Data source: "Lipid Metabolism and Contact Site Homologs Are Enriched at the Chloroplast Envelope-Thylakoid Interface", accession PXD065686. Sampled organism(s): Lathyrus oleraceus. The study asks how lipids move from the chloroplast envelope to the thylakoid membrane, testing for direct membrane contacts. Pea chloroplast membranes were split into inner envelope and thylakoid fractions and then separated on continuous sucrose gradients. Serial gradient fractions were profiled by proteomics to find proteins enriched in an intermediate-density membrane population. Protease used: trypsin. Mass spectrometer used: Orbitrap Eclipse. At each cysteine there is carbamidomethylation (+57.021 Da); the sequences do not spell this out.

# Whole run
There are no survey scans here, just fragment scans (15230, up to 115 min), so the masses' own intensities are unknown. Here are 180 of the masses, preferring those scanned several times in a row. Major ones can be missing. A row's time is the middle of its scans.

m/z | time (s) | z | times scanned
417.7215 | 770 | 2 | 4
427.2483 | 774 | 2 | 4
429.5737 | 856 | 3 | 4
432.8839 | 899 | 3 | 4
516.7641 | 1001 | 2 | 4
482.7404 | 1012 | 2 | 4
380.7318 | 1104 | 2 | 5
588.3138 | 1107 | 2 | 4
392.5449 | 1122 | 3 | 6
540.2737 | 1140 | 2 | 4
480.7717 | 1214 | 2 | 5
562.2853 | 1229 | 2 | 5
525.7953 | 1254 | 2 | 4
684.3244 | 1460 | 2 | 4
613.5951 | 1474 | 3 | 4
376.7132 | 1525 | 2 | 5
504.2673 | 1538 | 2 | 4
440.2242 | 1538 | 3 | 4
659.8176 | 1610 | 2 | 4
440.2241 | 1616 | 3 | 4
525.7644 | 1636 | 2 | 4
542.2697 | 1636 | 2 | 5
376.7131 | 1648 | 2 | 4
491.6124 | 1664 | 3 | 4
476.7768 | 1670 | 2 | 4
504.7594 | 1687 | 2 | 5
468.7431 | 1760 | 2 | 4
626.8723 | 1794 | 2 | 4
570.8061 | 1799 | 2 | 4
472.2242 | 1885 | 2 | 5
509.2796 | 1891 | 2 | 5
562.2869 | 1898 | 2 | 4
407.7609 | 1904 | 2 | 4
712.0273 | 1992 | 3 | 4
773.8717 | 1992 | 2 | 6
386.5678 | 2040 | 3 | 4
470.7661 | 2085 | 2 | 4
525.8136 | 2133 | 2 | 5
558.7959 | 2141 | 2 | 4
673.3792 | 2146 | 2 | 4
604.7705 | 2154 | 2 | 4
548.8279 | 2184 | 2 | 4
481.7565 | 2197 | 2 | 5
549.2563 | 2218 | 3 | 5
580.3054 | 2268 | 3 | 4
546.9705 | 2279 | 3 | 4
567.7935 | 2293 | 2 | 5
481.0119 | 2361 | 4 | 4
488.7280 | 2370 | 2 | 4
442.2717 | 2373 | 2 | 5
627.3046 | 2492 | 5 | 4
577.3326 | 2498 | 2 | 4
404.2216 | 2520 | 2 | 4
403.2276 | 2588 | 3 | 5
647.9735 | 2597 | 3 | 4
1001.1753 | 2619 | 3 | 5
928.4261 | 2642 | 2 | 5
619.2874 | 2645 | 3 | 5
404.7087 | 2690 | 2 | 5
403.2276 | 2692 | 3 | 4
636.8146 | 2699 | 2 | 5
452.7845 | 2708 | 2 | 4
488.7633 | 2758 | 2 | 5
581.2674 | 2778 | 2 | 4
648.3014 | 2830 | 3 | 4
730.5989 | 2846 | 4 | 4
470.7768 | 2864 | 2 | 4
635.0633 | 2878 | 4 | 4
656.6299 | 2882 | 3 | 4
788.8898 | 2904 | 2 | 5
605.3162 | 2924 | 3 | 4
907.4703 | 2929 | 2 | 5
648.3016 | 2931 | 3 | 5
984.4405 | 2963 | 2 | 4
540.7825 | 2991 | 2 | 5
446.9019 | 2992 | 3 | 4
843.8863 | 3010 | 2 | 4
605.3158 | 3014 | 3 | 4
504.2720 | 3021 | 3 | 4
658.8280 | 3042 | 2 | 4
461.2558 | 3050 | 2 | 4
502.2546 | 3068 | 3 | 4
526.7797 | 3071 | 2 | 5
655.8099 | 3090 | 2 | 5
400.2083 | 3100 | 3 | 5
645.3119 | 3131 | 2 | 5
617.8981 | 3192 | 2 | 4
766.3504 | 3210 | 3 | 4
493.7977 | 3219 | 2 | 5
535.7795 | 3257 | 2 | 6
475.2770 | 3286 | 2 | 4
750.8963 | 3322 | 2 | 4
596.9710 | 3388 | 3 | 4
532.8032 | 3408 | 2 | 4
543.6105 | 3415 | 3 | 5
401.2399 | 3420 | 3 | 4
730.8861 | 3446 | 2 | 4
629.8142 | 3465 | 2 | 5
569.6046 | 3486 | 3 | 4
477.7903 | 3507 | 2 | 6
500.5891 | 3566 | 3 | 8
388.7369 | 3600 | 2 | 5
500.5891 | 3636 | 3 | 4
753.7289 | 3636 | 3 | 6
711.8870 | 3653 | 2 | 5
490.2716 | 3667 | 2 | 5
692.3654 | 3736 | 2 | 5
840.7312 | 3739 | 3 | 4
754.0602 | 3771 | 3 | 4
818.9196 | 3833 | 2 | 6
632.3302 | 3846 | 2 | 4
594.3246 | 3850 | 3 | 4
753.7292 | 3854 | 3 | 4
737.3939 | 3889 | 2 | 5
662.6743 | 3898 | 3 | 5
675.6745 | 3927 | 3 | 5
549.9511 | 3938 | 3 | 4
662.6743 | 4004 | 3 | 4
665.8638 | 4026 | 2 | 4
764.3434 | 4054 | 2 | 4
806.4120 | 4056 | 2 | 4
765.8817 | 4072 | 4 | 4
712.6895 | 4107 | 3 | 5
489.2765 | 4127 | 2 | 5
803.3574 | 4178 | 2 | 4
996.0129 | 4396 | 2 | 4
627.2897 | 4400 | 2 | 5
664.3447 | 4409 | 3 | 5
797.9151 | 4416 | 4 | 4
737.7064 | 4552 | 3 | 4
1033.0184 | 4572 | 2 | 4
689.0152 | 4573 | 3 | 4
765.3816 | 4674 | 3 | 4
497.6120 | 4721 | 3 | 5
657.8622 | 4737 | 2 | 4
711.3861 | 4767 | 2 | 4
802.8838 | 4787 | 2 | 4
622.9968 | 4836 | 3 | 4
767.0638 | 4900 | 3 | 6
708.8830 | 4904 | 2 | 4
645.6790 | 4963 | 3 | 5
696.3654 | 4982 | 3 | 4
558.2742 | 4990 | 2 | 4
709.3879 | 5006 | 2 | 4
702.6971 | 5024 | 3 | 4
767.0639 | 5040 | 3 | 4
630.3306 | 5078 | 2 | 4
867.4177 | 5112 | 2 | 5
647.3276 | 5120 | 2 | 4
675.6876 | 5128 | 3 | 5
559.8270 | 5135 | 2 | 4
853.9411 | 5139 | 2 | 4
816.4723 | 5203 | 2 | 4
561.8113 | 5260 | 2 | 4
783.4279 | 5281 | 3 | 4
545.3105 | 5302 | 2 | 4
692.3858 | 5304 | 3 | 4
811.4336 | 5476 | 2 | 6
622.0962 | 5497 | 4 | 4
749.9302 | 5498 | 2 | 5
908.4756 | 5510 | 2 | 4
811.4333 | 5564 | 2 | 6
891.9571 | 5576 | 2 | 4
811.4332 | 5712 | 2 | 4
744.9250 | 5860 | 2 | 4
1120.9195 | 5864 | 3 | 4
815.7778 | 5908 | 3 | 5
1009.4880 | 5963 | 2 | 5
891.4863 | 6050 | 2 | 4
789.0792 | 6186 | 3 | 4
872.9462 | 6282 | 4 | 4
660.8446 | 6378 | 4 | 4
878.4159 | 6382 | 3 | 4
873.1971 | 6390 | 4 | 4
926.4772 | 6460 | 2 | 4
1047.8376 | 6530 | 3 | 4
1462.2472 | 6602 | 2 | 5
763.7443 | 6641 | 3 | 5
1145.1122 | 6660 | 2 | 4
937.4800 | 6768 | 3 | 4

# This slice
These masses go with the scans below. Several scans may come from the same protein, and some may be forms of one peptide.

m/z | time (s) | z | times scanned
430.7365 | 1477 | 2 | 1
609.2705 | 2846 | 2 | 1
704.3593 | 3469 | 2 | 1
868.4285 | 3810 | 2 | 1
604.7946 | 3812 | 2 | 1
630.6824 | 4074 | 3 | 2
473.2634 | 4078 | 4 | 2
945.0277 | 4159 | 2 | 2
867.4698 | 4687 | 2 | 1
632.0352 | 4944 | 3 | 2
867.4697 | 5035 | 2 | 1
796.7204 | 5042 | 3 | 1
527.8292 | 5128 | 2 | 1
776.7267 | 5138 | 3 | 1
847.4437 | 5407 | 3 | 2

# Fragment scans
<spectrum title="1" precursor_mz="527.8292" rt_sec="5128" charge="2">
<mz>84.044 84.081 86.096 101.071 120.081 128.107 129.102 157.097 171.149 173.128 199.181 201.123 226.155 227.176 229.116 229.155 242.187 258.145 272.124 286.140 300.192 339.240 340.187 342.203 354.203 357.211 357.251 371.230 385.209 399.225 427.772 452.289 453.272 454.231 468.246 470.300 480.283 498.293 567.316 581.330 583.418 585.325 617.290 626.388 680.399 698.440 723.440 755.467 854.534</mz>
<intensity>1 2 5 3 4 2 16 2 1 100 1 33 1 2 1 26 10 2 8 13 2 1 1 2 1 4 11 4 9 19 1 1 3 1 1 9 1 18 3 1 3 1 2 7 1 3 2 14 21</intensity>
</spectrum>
Ions assigned:
229.155	y2
357.251	y3
583.418	y5
698.440	y6
755.467	y7
854.534	y8
427.772	y8++
201.123	b2
300.192	b3
357.211	b4
585.325	b6
339.240	y3-H2O
454.231	b5-H2O
567.316	b6-H2O
680.399	b7-H2O
173.128	a2
129.102	int. VG-CO
157.097	int. VG
199.181	int. LL-CO
226.155	int. KP
227.176	int. LL
229.116	int. DL
242.187	int. LK
272.124	int. VGD
286.140	int. GDL
342.203	int. DLL
385.209	int. VGDL
399.225	int. GDLL
470.300	int. DLLK
84.081	imm. K-NH3
86.096	imm. L/I
Proposed peptide: TVVGDLLKPL [99%]
From: Photosystem II reaction center protein H (psbH, D5MAL9)

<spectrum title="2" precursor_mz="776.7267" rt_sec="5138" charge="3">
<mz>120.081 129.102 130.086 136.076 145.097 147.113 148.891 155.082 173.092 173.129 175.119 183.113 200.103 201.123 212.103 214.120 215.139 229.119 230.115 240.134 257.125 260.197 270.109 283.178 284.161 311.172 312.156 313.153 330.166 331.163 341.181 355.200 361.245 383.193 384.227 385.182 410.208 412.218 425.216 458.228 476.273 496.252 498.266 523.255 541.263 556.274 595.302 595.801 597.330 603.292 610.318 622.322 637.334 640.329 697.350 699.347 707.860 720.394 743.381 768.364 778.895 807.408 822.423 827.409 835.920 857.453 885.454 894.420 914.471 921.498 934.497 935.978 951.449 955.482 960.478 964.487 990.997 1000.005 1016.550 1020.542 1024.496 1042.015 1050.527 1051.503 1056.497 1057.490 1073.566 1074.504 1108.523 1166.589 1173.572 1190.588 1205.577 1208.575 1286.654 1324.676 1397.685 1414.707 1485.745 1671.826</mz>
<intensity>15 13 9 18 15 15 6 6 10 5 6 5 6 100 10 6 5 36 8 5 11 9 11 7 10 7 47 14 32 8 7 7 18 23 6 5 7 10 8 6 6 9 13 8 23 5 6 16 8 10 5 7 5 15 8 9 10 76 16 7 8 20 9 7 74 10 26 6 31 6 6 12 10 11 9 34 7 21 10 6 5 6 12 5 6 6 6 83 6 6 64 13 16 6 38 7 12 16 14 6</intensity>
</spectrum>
Ions assigned:
147.113	y1
260.197	y2
361.245	y3
476.273	y4
720.394	y6
857.453	y7
1074.504	y9
1173.572	y10
1286.654	y11
707.860	y12++
1485.745	y13
743.381	y13++
778.895	y14++
807.408	y15++
835.920	y16++
885.454	y17++
935.978	y18++
964.487	y19++
1000.005	y20++
1050.527	y21++
229.119	b2
330.166	b3
458.228	b5
1414.707	b15
129.102	y1-H2O
130.086	y1-NH3
1056.497	y9-H2O
699.347	y12-NH3++
827.409	y16-NH3++
955.482	y19-H2O++
990.997	y20-H2O++
1042.015	y21-NH3++
312.156	b3-H2O
383.193	b4-H2O
541.263	b6-H2O
640.329	b7-H2O
697.350	b8-H2O
1024.496	b12-H2O
1397.685	b15-NH3
201.123	a2
145.097	int. TA-CO
155.082	int. TA-H2O
173.092	int. TA
200.103	int. AQ
212.103	int. TAG-H2O
214.120	int. VGG
215.139	int. LT
230.115	int. TAG
257.125	int. GGAA
331.163	int. TAGT
384.227	int. AAQL
120.081	imm. F
Proposed peptide: DLTAGTVGGAAQLVCGHPFDTIK [99%]
From: Mitochondrial carnitine/acylcarnitine carrier-like protein (KIW84_043524, A0A9D4XIK2)

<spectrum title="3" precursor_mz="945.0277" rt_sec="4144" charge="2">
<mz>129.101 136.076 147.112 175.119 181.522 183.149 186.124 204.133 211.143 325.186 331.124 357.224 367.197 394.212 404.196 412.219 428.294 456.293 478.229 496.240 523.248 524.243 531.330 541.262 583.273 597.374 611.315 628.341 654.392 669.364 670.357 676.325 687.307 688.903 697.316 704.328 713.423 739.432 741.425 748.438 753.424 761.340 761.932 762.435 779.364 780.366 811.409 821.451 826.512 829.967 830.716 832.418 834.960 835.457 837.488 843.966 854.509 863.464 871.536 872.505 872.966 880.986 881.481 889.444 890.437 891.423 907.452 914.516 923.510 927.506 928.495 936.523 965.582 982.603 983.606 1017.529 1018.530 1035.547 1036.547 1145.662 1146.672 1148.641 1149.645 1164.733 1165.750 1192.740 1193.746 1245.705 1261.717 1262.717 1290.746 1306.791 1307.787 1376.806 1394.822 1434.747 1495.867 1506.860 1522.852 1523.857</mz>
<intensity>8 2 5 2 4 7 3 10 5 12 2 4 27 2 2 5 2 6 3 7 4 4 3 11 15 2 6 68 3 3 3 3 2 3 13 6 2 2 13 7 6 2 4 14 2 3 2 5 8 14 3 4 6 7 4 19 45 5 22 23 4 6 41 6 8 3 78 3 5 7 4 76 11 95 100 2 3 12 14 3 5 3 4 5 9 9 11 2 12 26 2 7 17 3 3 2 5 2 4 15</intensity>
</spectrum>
Ions assigned:
147.112	y1
204.133	y2
367.197	y3
496.240	y4
583.273	y5
697.316	y6
907.452	y8
1035.547	y9
1148.641	y10
1261.717	y11
357.224	b3
456.293	b4
628.341	b6
741.425	b7
854.509	b8
982.603	b9
1192.740	b11
1306.791	b12
1522.852	b14
761.932	b14++
129.101	y1-H2O
186.124	y2-H2O
478.229	y4-H2O
889.444	y8-H2O
1017.529	y9-H2O
611.315	b6-NH3
837.488	b8-NH3
965.582	b9-NH3
531.330	b10-H2O++
688.903	b13-NH3++
753.424	b14-NH3++
863.464	b16-NH3++
826.512	a8
936.523	p-NH3++
183.149	int. PL-CO
211.143	int. PL
325.186	int. PLN
331.124	int. NSE
412.219	int. PLNS
541.262	int. PLNSE
704.328	int. PLNSEY
136.076	imm. Y
983.606	b9 M+1
1018.530	y9-H2O M+1
1036.547	y9 M+1
1149.645	y10 M+1
1193.746	b11 M+1
Proposed peptide: RTVVGDLLKPLNSEYGK [99%]
From: Photosystem II reaction center protein H (psbH, D5MAL9)

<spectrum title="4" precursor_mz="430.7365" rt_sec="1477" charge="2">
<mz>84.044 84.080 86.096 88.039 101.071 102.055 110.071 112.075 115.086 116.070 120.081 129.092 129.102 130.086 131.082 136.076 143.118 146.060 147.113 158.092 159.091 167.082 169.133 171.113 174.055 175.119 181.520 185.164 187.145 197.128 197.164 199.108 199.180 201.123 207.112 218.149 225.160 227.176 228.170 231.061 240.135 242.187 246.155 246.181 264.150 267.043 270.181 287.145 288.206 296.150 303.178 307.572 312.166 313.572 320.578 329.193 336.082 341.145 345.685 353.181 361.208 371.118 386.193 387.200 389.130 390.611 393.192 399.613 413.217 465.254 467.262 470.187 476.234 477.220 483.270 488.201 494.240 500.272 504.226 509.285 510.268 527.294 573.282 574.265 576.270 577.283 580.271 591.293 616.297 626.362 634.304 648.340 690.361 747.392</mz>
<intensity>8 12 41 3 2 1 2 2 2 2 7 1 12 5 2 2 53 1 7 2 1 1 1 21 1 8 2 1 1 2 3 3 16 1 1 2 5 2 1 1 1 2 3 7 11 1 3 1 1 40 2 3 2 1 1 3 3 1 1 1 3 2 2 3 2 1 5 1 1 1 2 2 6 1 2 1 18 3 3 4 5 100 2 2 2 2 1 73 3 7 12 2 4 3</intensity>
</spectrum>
Ions assigned:
175.119	y1
246.155	y2
393.192	y3
494.240	y4
591.293	y5
296.150	y5++
690.361	y6
345.685	y6++
171.113	b2
270.181	b3
158.092	y1-NH3
329.193	y3-CH4SO
476.234	y4-H2O
527.294	y5-CH4SO
573.282	y5-H2O
574.265	y5-NH3
264.150	y5-CH4SO++
287.145	y5-H2O++
626.362	y6-CH4SO
143.118	a2
242.187	a3
169.133	int. VP-CO
197.128	int. VP
199.108	int. PT
86.096	imm. L/I
Proposed peptide: GLVPTM(ox)AR [99%]
From: Mitochondrial carnitine/acylcarnitine carrier-like protein (KIW84_043524, A0A9D4XIK2)

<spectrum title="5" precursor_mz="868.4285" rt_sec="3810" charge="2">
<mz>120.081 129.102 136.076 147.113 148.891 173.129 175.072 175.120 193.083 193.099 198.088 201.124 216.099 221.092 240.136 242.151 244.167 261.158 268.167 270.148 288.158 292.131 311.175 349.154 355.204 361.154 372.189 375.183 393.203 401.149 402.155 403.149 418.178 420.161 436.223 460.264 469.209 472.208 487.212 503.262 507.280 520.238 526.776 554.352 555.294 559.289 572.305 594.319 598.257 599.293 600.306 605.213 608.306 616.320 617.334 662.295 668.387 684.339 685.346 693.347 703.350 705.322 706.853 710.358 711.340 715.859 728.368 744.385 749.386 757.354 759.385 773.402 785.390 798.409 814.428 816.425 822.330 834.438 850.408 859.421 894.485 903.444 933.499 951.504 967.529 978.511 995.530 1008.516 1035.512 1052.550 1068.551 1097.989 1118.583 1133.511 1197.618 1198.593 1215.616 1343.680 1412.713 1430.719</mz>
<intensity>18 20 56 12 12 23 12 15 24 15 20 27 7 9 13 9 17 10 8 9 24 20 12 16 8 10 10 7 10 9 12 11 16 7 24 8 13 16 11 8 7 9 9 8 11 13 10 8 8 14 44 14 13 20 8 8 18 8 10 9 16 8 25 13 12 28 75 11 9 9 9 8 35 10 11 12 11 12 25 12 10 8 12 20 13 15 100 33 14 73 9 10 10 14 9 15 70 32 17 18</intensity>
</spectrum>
Ions assigned:
193.083	y2
393.203	y4
684.339	y6
951.504	y9
1008.516	y10
372.189	b3
600.306	b5
728.368	b6
785.390	b7
995.530	b9
1052.550	b10
526.776	b10++
1215.616	b11
608.306	b11++
1343.680	b12
1430.719	b13
715.859	b13++
175.072	y2-H2O
288.158	y3-H2O
240.136	b2-NH3
469.209	b4-H2O
710.358	b6-H2O
711.340	b6-NH3
978.511	b9-NH3
1035.512	b10-NH3
1197.618	b11-H2O
1198.593	b11-NH3
1412.713	b13-H2O
706.853	b13-H2O++
967.529	a9
173.129	int. SL-CO
198.088	int. QS-H2O
201.124	int. SL
216.099	int. QS
242.151	int. IQ
268.167	int. GPL
292.131	int. YQ
349.154	int. GYQ
472.208	int. QDDI
136.076	imm. Y
Proposed peptide: KQDDIQGPLGYQSLSS [99%]
From: Inactive ATP-dependent zinc metalloprotease FTSHI 3 (KIW84_011624, A0A9D5BFE7)

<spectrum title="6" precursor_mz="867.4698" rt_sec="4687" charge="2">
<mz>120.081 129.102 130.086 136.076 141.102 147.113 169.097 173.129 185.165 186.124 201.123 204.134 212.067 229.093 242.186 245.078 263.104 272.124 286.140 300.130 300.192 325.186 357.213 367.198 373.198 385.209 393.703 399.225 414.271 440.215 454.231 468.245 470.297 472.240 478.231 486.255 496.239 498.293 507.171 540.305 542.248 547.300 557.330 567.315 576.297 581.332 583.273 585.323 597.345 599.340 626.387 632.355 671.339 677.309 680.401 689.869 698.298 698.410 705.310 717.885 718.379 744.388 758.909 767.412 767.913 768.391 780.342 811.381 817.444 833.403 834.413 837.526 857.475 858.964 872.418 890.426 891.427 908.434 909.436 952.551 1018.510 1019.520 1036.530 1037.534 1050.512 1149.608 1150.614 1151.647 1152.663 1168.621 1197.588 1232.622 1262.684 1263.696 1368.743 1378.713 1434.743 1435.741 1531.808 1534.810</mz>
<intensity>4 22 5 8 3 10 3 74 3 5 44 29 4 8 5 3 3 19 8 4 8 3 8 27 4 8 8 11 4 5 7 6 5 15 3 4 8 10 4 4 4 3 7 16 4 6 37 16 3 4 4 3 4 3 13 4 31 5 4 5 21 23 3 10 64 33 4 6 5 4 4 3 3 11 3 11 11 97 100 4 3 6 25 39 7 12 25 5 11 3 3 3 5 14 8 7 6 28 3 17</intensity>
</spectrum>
Relative to scan 3, the neutral mass is about 155.12 Da lighter. The peaks in common include scan 3's y1, y2, y3, y4 and y5.
Ions assigned:
147.113	y1
204.134	y2
367.198	y3
496.239	y4
583.273	y5
698.298	y6
811.381	y7
908.434	y8
1036.530	y9
1149.608	y10
1434.743	y13
767.412	y14++
201.123	b2
300.192	b3
357.213	b4
472.240	b5
585.323	b6
698.410	b7
129.102	y1-H2O
130.086	y1-NH3
186.124	y2-H2O
478.231	y4-H2O
890.426	y8-H2O
454.231	b5-H2O
567.315	b6-H2O
680.401	b7-H2O
173.129	a2
557.330	a6
858.964	p-NH3++
242.186	int. LK
272.124	int. VGD
286.140	int. GDL
385.209	int. VGDL
399.225	int. GDLL
470.297	int. DLLK
542.248	int. PLN(deam)SE
705.310	int. PLN(deam)SEY
136.076	imm. Y
891.427	y8-H2O M+1
909.436	y8 M+1
Proposed peptide: TVVGDLLKPLN(deam)SEYGK [99%]
From: Photosystem II reaction center protein H (psbH, D5MAL9)

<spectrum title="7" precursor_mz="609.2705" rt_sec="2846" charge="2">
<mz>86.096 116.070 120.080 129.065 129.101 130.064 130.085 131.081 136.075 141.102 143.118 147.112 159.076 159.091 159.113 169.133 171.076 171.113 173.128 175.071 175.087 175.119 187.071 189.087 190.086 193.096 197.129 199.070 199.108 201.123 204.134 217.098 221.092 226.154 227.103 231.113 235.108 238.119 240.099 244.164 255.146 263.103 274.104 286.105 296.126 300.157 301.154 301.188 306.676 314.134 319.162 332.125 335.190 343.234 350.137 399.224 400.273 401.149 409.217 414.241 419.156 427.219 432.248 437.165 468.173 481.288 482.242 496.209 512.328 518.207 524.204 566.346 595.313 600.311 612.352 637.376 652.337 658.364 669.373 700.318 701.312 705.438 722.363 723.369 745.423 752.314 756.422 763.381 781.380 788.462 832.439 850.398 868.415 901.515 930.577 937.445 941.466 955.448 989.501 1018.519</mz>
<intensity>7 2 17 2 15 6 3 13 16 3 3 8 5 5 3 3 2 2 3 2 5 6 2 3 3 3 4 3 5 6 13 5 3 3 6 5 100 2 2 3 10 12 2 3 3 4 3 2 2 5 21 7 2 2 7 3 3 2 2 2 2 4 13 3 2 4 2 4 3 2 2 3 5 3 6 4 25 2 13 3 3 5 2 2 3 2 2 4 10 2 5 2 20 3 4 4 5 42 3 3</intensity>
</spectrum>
Ions assigned:
147.112	y1
204.134	y2
319.162	y3
432.248	y4
595.313	y5
652.337	y6
781.380	y7
868.415	y8
955.448	y9
263.103	b2
350.137	b3
437.165	b4
129.101	y1-H2O
130.085	y1-NH3
301.154	y3-H2O
414.241	y4-H2O
763.381	y7-H2O
850.398	y8-H2O
937.445	y9-H2O
332.125	b3-H2O
419.156	b4-H2O
235.108	a2
159.076	int. EG-CO
175.071	int. SS
187.071	int. EG
221.092	int. GY
274.104	int. SEG
86.096	imm. L/I
120.080	imm. F
136.075	imm. Y
Proposed peptide: DFSSEGYIDGK [99%]
From: 3-oxoacyl-[acyl-carrier-protein] synthase I, chloroplastic (KIW84_072307, A0A9D4VL38)

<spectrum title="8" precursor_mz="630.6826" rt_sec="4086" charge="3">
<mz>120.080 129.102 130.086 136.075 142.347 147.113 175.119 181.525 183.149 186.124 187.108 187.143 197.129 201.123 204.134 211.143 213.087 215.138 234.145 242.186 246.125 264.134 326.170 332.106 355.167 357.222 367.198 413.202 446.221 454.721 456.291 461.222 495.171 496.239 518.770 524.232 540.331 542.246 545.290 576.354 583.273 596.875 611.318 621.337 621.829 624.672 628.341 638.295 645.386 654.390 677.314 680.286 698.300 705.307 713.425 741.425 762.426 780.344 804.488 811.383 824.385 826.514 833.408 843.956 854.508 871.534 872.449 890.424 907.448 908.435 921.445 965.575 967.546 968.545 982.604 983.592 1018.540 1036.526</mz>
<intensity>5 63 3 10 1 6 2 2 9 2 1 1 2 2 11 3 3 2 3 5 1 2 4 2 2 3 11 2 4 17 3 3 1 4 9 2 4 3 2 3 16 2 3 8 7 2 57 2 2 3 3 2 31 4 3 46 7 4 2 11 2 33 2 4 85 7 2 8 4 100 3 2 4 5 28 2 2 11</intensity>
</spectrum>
Compared with scan 3, the neutral mass is about 0.99 Da heavier. The peaks in common include that scan's b7, b8, b9, y1, y2, y3, y4 and y5. Shifted by that mass, divided by the ion's charge: scan 3's b14++ to 762.426, y6 to 698.300, y8 to 908.435, y9 to 1036.526.
Ions assigned:
147.113	y1
204.134	y2
367.198	y3
496.239	y4
583.273	y5
698.300	y6
811.383	y7
908.435	y8
454.721	y8++
1036.526	y9
518.770	y9++
357.222	b3
456.291	b4
628.341	b6
741.425	b7
854.508	b8
982.604	b9
540.331	b10++
596.875	b11++
654.390	b12++
762.426	b14++
843.956	b15++
129.102	y1-H2O
130.086	y1-NH3
186.124	y2-H2O
187.108	y2-NH3
680.286	y6-H2O
890.424	y8-H2O
611.318	b6-NH3
965.575	b9-NH3
645.386	b12-H2O++
826.514	a8
624.672	p-H2O+++
183.149	int. PL-CO
201.123	int. TV
211.143	int. PL
242.186	int. LK
326.170	int. PLN(deam)
332.106	int. N(deam)SE
413.202	int. PLN(deam)S
495.171	int. N(deam)SEY
542.246	int. PLN(deam)SE
705.307	int. PLN(deam)SEY
136.075	imm. Y
Proposed peptide: RTVVGDLLKPLN(deam)SEYGK [99%]
From: Photosystem II reaction center protein H (psbH, D5MAL9)

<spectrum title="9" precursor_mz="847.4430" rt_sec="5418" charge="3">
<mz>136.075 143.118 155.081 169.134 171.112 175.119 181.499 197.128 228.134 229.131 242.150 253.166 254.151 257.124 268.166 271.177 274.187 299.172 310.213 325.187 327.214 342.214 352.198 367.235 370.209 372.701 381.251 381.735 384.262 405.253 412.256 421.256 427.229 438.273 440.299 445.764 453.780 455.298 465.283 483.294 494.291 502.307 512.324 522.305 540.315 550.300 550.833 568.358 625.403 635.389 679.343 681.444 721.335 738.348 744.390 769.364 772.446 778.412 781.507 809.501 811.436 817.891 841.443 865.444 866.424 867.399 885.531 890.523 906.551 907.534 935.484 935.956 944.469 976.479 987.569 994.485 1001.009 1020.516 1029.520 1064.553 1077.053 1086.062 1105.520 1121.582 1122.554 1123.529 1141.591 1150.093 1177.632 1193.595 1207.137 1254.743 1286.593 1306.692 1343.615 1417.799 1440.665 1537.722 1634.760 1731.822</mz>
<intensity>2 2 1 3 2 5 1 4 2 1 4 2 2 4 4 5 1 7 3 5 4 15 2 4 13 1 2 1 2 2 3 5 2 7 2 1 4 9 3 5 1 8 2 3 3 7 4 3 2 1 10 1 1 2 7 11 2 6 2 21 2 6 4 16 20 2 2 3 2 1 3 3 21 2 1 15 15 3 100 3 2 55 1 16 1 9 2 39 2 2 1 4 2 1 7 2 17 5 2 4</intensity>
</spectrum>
Ions assigned:
175.119	y1
274.187	y2
421.256	y3
550.300	y4
679.343	y5
778.412	y6
865.444	y7
994.485	y8
1123.529	y9
1286.593	y10
1343.615	y11
1440.665	y12
1537.722	y13
769.364	y13++
1634.760	y14
817.891	y14++
1731.822	y15
866.424	y15++
944.469	y16++
1001.009	y17++
1029.520	y18++
1086.062	y19++
1121.582	y20++
1150.093	y21++
242.150	b3
299.172	b4
370.209	b5
483.294	b6
540.315	b7
809.501	b9
405.253	b9++
906.551	b10
453.780	b10++
502.307	b11++
550.833	b12++
1254.743	b14
1417.799	b15
976.479	y8-H2O
1105.520	y9-H2O
935.956	y16-NH3++
1020.516	y18-H2O++
1077.053	y19-H2O++
352.198	b5-H2O
465.283	b6-H2O
522.305	b7-H2O
635.389	b8-H2O
271.177	a4
342.214	a5
455.298	a6
512.324	a7
781.507	a9
841.443	p-H2O+++
143.118	int. GL-CO
155.081	int. PG
171.112	int. GL
228.134	int. GLG
327.214	int. GIR
440.299	int. LGIR
136.075	imm. Y
Proposed peptide: AGLGALGIRPPPPGYEESVEEFVR [99%]
From: Protoporphyrinogen oxidase (KIW84_064321, A0A9D5A5Z7)

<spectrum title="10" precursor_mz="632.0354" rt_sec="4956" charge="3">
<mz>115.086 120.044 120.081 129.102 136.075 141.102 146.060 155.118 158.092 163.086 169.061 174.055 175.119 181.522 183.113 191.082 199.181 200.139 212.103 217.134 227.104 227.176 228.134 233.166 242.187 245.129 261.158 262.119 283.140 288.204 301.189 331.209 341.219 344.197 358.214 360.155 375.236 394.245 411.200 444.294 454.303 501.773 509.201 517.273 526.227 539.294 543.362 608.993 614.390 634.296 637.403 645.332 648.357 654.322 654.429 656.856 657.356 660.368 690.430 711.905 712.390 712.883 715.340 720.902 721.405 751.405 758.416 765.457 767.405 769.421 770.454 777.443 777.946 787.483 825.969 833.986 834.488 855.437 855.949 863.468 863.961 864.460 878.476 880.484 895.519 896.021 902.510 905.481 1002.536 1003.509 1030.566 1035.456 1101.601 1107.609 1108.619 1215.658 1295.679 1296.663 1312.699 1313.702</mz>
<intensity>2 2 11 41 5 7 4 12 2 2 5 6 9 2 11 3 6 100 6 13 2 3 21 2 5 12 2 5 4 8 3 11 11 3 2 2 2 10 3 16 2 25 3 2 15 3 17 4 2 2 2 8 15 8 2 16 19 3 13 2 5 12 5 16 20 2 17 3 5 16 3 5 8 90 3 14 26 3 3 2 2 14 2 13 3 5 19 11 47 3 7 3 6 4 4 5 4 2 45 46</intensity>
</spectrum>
Ions assigned:
175.119	y1
331.209	y3
444.294	y4
543.362	y5
690.430	y6
787.483	y7
394.245	y7++
902.510	y8
1030.566	y9
1101.601	y10
1215.658	y11
1312.699	y12
656.856	y12++
720.902	y13++
777.443	y14++
833.986	y15++
228.134	b2
341.219	b3
454.303	b4
1107.609	b10
158.092	y1-NH3
770.454	y7-NH3
1295.679	y12-NH3
712.390	y13-NH3++
200.139	a2
199.181	int. IL-CO
212.103	int. PN
217.134	int. PF-CO
227.176	int. IL
242.187	int. LK
245.129	int. PF
283.140	int. PNA
344.197	int. PFV
360.155	int. DPF
411.200	int. PNAQ
526.227	int. PNAQD
120.081	imm. F
657.356	y12++ M+1
721.405	y13++ M+1
777.946	y14++ M+1
834.488	y15++ M+1
1108.619	b10 M+1
1313.702	y12 M+1
Proposed peptide: NILLKPNAQDPFVLGVR [99%]
From: Protoporphyrinogen oxidase (KIW84_064321, A0A9D5A5Z7)

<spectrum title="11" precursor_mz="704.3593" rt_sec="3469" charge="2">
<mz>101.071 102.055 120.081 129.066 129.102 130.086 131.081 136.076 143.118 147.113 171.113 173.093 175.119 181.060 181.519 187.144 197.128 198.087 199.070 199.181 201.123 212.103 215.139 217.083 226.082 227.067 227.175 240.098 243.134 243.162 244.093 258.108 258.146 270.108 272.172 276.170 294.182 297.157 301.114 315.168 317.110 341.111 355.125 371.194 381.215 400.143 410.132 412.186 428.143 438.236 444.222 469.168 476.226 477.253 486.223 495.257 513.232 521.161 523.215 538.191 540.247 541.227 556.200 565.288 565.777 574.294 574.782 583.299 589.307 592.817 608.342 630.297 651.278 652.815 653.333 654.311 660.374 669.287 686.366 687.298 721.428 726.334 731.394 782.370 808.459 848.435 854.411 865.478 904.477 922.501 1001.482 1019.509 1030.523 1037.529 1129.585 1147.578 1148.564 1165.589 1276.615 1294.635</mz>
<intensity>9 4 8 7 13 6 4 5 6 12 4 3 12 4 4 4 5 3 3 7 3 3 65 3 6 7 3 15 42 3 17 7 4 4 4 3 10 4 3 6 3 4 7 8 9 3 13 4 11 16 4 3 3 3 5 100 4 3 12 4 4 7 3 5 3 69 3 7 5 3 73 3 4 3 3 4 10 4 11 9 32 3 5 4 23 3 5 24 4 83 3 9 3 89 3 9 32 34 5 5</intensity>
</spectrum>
Ions assigned:
147.113	y1
294.182	y2
381.215	y3
438.236	y4
495.257	y5
608.342	y6
721.428	y7
808.459	y8
865.478	y9
922.501	y10
1037.529	y11
1165.589	y12
583.299	y12++
1294.635	y13
243.134	b2
371.194	b3
486.223	b4
687.298	b7
129.102	y1-H2O
130.086	y1-NH3
276.170	y2-H2O
1147.578	y12-H2O
1148.564	y12-NH3
574.294	y12-H2O++
574.782	y12-NH3++
1276.615	y13-H2O
669.287	b7-H2O
782.370	b8-H2O
215.139	a2
143.118	int. IG-CO
171.113	int. IG
199.181	int. II-CO
201.123	int. SI
227.175	int. II
240.098	int. EQ-H2O
244.093	int. QN(deam)
258.108	int. EQ
258.146	int. GSI
301.114	int. QN(deam)G
315.168	int. GGSI
317.110	int. N(deam)GGS
101.071	imm. Q
102.055	imm. E
120.081	imm. F
Proposed peptide: LEQN(deam)GGSIIGGSFK [99%]
From: Protoporphyrinogen oxidase (KIW84_064321, A0A9D5A5Z7)

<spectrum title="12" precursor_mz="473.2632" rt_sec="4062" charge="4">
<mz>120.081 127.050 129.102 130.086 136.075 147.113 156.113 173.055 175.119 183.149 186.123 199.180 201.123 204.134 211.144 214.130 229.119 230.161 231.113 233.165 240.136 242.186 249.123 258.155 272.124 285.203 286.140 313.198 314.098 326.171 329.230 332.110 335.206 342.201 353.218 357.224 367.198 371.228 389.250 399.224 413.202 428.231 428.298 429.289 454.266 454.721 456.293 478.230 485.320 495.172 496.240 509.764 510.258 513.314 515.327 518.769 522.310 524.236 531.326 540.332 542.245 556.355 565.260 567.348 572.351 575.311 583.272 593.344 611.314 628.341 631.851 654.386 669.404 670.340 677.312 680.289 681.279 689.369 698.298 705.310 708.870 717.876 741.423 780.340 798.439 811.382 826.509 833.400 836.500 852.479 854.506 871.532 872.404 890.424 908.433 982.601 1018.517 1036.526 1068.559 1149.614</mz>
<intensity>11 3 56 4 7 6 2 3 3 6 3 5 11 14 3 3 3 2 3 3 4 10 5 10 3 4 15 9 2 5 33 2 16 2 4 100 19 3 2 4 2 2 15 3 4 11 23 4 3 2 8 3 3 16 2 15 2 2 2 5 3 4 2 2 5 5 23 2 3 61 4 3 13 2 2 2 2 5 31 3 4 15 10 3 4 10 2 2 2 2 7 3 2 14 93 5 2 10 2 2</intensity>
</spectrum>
The same neutral mass as scan 8, at another charge and at about the same time. Shared peaks include that scan's y4, y5, y6, y7, y8, y8++, y9 and y9++.
Ions assigned:
147.113	y1
204.134	y2
367.198	y3
496.240	y4
583.272	y5
698.298	y6
811.382	y7
908.433	y8
454.721	y8++
1036.526	y9
518.769	y9++
1149.614	y10
575.311	y10++
631.851	y11++
689.369	y12++
717.876	y13++
258.155	b2
357.224	b3
456.293	b4
513.314	b5
628.341	b6
741.423	b7
854.506	b8
982.601	b9
540.332	b10++
654.386	b12++
129.102	y1-H2O
130.086	y1-NH3
186.123	y2-H2O
478.230	y4-H2O
565.260	y5-H2O
680.289	y6-H2O
681.279	y6-NH3
890.424	y8-H2O
1018.517	y9-H2O
509.764	y9-H2O++
510.258	y9-NH3++
708.870	y13-H2O++
611.314	b6-NH3
836.500	b8-H2O
531.326	b10-H2O++
230.161	a2
329.230	a3
428.298	a4
485.320	a5
826.509	a8
173.055	int. GD
183.149	int. PL-CO
201.123	int. TV
211.144	int. PL
229.119	int. DL
242.186	int. LK
272.124	int. VGD
286.140	int. GDL
314.098	int. N(deam)SE-H2O
326.171	int. PLN(deam)
332.110	int. N(deam)SE
342.201	int. DLL
399.224	int. GDLL
413.202	int. PLN(deam)S
454.266	int. KPLN(deam)
495.172	int. N(deam)SEY
542.245	int. PLN(deam)SE
705.310	int. PLN(deam)SEY
136.075	imm. Y
Proposed peptide: RTVVGDLLKPLN(deam)SEYGK [99%]
From: Photosystem II reaction center protein H (psbH, D5MAL9)

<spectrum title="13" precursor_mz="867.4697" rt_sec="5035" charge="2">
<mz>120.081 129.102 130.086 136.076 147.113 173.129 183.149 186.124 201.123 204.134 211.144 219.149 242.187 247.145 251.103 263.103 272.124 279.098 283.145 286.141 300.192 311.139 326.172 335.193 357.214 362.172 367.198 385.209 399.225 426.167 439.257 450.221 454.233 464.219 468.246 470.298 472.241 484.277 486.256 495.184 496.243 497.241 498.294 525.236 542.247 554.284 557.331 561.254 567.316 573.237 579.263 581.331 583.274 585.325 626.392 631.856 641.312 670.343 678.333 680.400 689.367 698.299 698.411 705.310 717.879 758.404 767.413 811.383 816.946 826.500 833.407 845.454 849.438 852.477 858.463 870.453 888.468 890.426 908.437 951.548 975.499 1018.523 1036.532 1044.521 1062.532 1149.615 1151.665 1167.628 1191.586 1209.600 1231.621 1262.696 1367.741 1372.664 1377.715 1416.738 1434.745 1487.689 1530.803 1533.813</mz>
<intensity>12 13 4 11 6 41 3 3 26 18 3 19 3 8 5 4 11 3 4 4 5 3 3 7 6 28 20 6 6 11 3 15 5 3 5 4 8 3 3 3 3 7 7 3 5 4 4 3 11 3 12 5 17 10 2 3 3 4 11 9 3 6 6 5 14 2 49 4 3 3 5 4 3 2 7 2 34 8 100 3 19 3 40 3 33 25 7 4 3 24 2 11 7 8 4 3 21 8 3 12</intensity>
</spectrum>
Same precursor as scan 6, but 6 min later. The peaks in common include that scan's y5, y6, y7, y8, y9, y10, y13 and y14++.
Ions assigned:
147.113	y1
204.134	y2
367.198	y3
496.243	y4
583.274	y5
698.299	y6
811.383	y7
908.437	y8
1036.532	y9
1149.615	y10
1262.696	y11
631.856	y11++
1377.715	y12
689.367	y12++
1434.745	y13
717.879	y13++
1533.813	y14
767.413	y14++
816.946	y15++
201.123	b2
300.192	b3
357.214	b4
472.241	b5
585.325	b6
698.411	b7
826.500	b8
1151.665	b11
1367.741	b13
1530.803	b14
129.102	y1-H2O
130.086	y1-NH3
186.124	y2-H2O
890.426	y8-H2O
1018.523	y9-H2O
1416.738	y13-H2O
758.404	y14-H2O++
454.233	b5-H2O
567.316	b6-H2O
680.400	b7-H2O
173.129	a2
557.331	a6
858.463	p-H2O++
183.149	int. PL-CO
211.144	int. PL
242.187	int. LK
272.124	int. VGD
286.141	int. GDL
326.172	int. PLN(deam)
385.209	int. VGDL
399.225	int. GDLL
470.298	int. DLLK
542.247	int. PLN(deam)SE
705.310	int. PLN(deam)SEY
136.076	imm. Y
Proposed peptide: TVVGDLLKPLN(deam)SEYGK [99%]
From: Photosystem II reaction center protein H (psbH, D5MAL9)

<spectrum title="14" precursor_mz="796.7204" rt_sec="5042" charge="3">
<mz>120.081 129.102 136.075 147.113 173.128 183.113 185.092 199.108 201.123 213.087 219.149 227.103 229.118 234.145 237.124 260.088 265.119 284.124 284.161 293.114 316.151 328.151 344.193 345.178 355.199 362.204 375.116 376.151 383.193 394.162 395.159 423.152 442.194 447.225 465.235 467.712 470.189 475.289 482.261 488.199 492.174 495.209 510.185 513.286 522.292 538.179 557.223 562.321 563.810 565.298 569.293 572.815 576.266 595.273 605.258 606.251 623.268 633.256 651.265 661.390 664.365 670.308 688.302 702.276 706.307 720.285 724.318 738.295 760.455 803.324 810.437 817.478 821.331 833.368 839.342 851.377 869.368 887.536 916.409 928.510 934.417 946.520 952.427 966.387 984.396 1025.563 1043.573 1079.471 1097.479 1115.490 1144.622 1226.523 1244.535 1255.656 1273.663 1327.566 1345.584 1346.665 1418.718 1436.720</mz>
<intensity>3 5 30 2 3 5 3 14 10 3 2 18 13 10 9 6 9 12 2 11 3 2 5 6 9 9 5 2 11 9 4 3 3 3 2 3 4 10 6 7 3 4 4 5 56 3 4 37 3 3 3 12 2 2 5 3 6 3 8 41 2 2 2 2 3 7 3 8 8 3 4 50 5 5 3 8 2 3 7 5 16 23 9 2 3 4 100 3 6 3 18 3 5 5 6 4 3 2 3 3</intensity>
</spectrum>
Ions assigned:
147.113	y1
234.145	y2
362.204	y3
475.289	y4
562.321	y5
661.390	y6
760.455	y7
817.478	y8
946.520	y9
1043.573	y10
522.292	y10++
1144.622	y11
572.815	y11++
1273.663	y12
1436.720	y13
229.118	b2
316.151	b3
488.199	b5
651.265	b6
738.295	b7
851.377	b8
952.427	b9
1115.490	b10
1244.535	b11
1345.584	b12
129.102	y1-H2O
344.193	y3-H2O
345.178	y3-NH3
928.510	y9-H2O
1025.563	y10-H2O
513.286	y10-H2O++
563.810	y11-H2O++
1255.656	y12-H2O
1418.718	y13-H2O
470.189	b5-H2O
633.256	b6-H2O
720.285	b7-H2O
833.368	b8-H2O
934.417	b9-H2O
1097.479	b10-H2O
1226.523	b11-H2O
1327.566	b12-H2O
201.123	a2
623.268	a6
199.108	int. TP
227.103	int. PE
237.124	int. TY-CO
260.088	int. DSG
265.119	int. TY
284.124	int. PEG
293.114	int. YE
328.151	int. ETP
375.116	int. DSGD
376.151	int. TYE-H2O
383.193	int. PEGV
394.162	int. TYE
423.152	int. SGDY
465.235	int. YSLT
482.261	int. PEGVV
495.209	int. TYET
569.293	int. PEGVVS
136.075	imm. Y
Proposed peptide: LDSGDYSLTYETPEGVVSLQSK [99%]
From: Protoporphyrinogen oxidase (KIW84_064321, A0A9D5A5Z7)

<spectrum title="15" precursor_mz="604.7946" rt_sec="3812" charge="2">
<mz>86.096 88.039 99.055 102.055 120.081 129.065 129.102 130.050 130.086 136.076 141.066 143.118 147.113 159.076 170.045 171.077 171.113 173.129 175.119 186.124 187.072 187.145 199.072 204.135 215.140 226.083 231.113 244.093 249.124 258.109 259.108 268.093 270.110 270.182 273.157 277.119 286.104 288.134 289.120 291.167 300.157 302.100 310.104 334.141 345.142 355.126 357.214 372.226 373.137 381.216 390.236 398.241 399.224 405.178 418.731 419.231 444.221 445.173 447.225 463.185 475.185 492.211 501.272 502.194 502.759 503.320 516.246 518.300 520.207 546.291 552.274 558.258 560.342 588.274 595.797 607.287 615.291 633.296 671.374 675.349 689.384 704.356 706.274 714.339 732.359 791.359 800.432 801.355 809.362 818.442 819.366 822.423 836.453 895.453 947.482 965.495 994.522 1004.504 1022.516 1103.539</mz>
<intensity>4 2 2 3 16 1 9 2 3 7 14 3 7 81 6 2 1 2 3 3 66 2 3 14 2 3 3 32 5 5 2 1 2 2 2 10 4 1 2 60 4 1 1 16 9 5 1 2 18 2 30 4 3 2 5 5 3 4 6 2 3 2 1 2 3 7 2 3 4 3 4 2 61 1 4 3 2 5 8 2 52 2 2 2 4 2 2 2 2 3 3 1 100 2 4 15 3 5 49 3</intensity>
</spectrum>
Ions assigned:
147.113	y1
204.135	y2
291.167	y3
390.236	y4
503.320	y5
560.342	y6
689.384	y7
836.453	y8
418.731	y8++
965.495	y9
1022.516	y10
187.072	b2
244.093	b3
373.137	b4
520.207	b5
706.274	b7
129.102	y1-H2O
130.086	y1-NH3
186.124	y2-H2O
273.157	y3-H2O
372.226	y4-H2O
671.374	y7-H2O
818.442	y8-H2O
947.482	y9-H2O
1004.504	y10-H2O
502.759	y10-H2O++
226.083	b3-H2O
355.126	b4-H2O
502.194	b5-H2O
88.039	a1
159.076	a2
345.142	a4
492.211	a5
129.065	int. AG
143.118	int. GL-CO
171.113	int. GL
249.124	int. EF-CO
258.109	int. AGE
259.108	int. EF-H2O
270.182	int. GLV
277.119	int. EF
300.157	int. EGL
334.141	int. GEF
357.214	int. GLVS
399.224	int. EGLV
405.178	int. AGEF
447.225	int. FEGL
463.185	int. GEFE
86.096	imm. L/I
102.055	imm. E
120.081	imm. F
Proposed peptide: DAGEFEGLVSGK [99%]
From: Plastid-lipid-associated protein 13 (KIW84_062793, A0A9D4W5Y0)

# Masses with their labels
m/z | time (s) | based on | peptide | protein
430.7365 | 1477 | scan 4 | GLVPTM(ox)AR | Mitochondrial carnitine/acylcarnitine carrier-like protein (A0A9D4XIK2)
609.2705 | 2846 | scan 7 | DFSSEGYIDGK | 3-oxoacyl-[acyl-carrier-protein] synthase I, chloroplastic (A0A9D4VL38)
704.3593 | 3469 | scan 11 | LEQN(deam)GGSIIGGSFK | Protoporphyrinogen oxidase (A0A9D5A5Z7)
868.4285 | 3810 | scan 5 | KQDDIQGPLGYQSLSS | Inactive ATP-dependent zinc metalloprotease FTSHI 3 (A0A9D5BFE7)
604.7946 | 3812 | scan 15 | DAGEFEGLVSGK | Plastid-lipid-associated protein 13 (A0A9D4W5Y0)
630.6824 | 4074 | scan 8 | RTVVGDLLKPLN(deam)SEYGK | psbH
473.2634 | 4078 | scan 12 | RTVVGDLLKPLN(deam)SEYGK | psbH
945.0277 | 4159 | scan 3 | RTVVGDLLKPLNSEYGK | psbH
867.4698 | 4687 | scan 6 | TVVGDLLKPLN(deam)SEYGK | psbH
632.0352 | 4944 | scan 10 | NILLKPNAQDPFVLGVR | Protoporphyrinogen oxidase (A0A9D5A5Z7)
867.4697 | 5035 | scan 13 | TVVGDLLKPLN(deam)SEYGK | psbH
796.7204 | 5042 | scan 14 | LDSGDYSLTYETPEGVVSLQSK | Protoporphyrinogen oxidase (A0A9D5A5Z7)
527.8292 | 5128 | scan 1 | TVVGDLLKPL | psbH
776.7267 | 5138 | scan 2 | DLTAGTVGGAAQLVCGHPFDTIK | Mitochondrial carnitine/acylcarnitine carrier-like protein (A0A9D4XIK2)
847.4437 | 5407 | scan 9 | AGLGALGIRPPPPGYEESVEEFVR | Protoporphyrinogen oxidase (A0A9D5A5Z7)

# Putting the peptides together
- Scans 1, 3, 6, 8, 12 and 13: 3 peptides of Photosystem II reaction center protein H (psbH, D5MAL9). These scans cover residues 16-32 of its 73 residues.
- Scans 2 and 4: 2 peptides of Mitochondrial carnitine/acylcarnitine carrier-like protein (KIW84_043524, A0A9D4XIK2). These scans cover residues 7-29 and 173-180 of its 297 residues.
- Scans 9, 10, 11 and 14: 4 peptides of Protoporphyrinogen oxidase (KIW84_064321, A0A9D5A5Z7). These scans cover residues 184-207, 246-259, 318-339 and 461-477 of its 550 residues.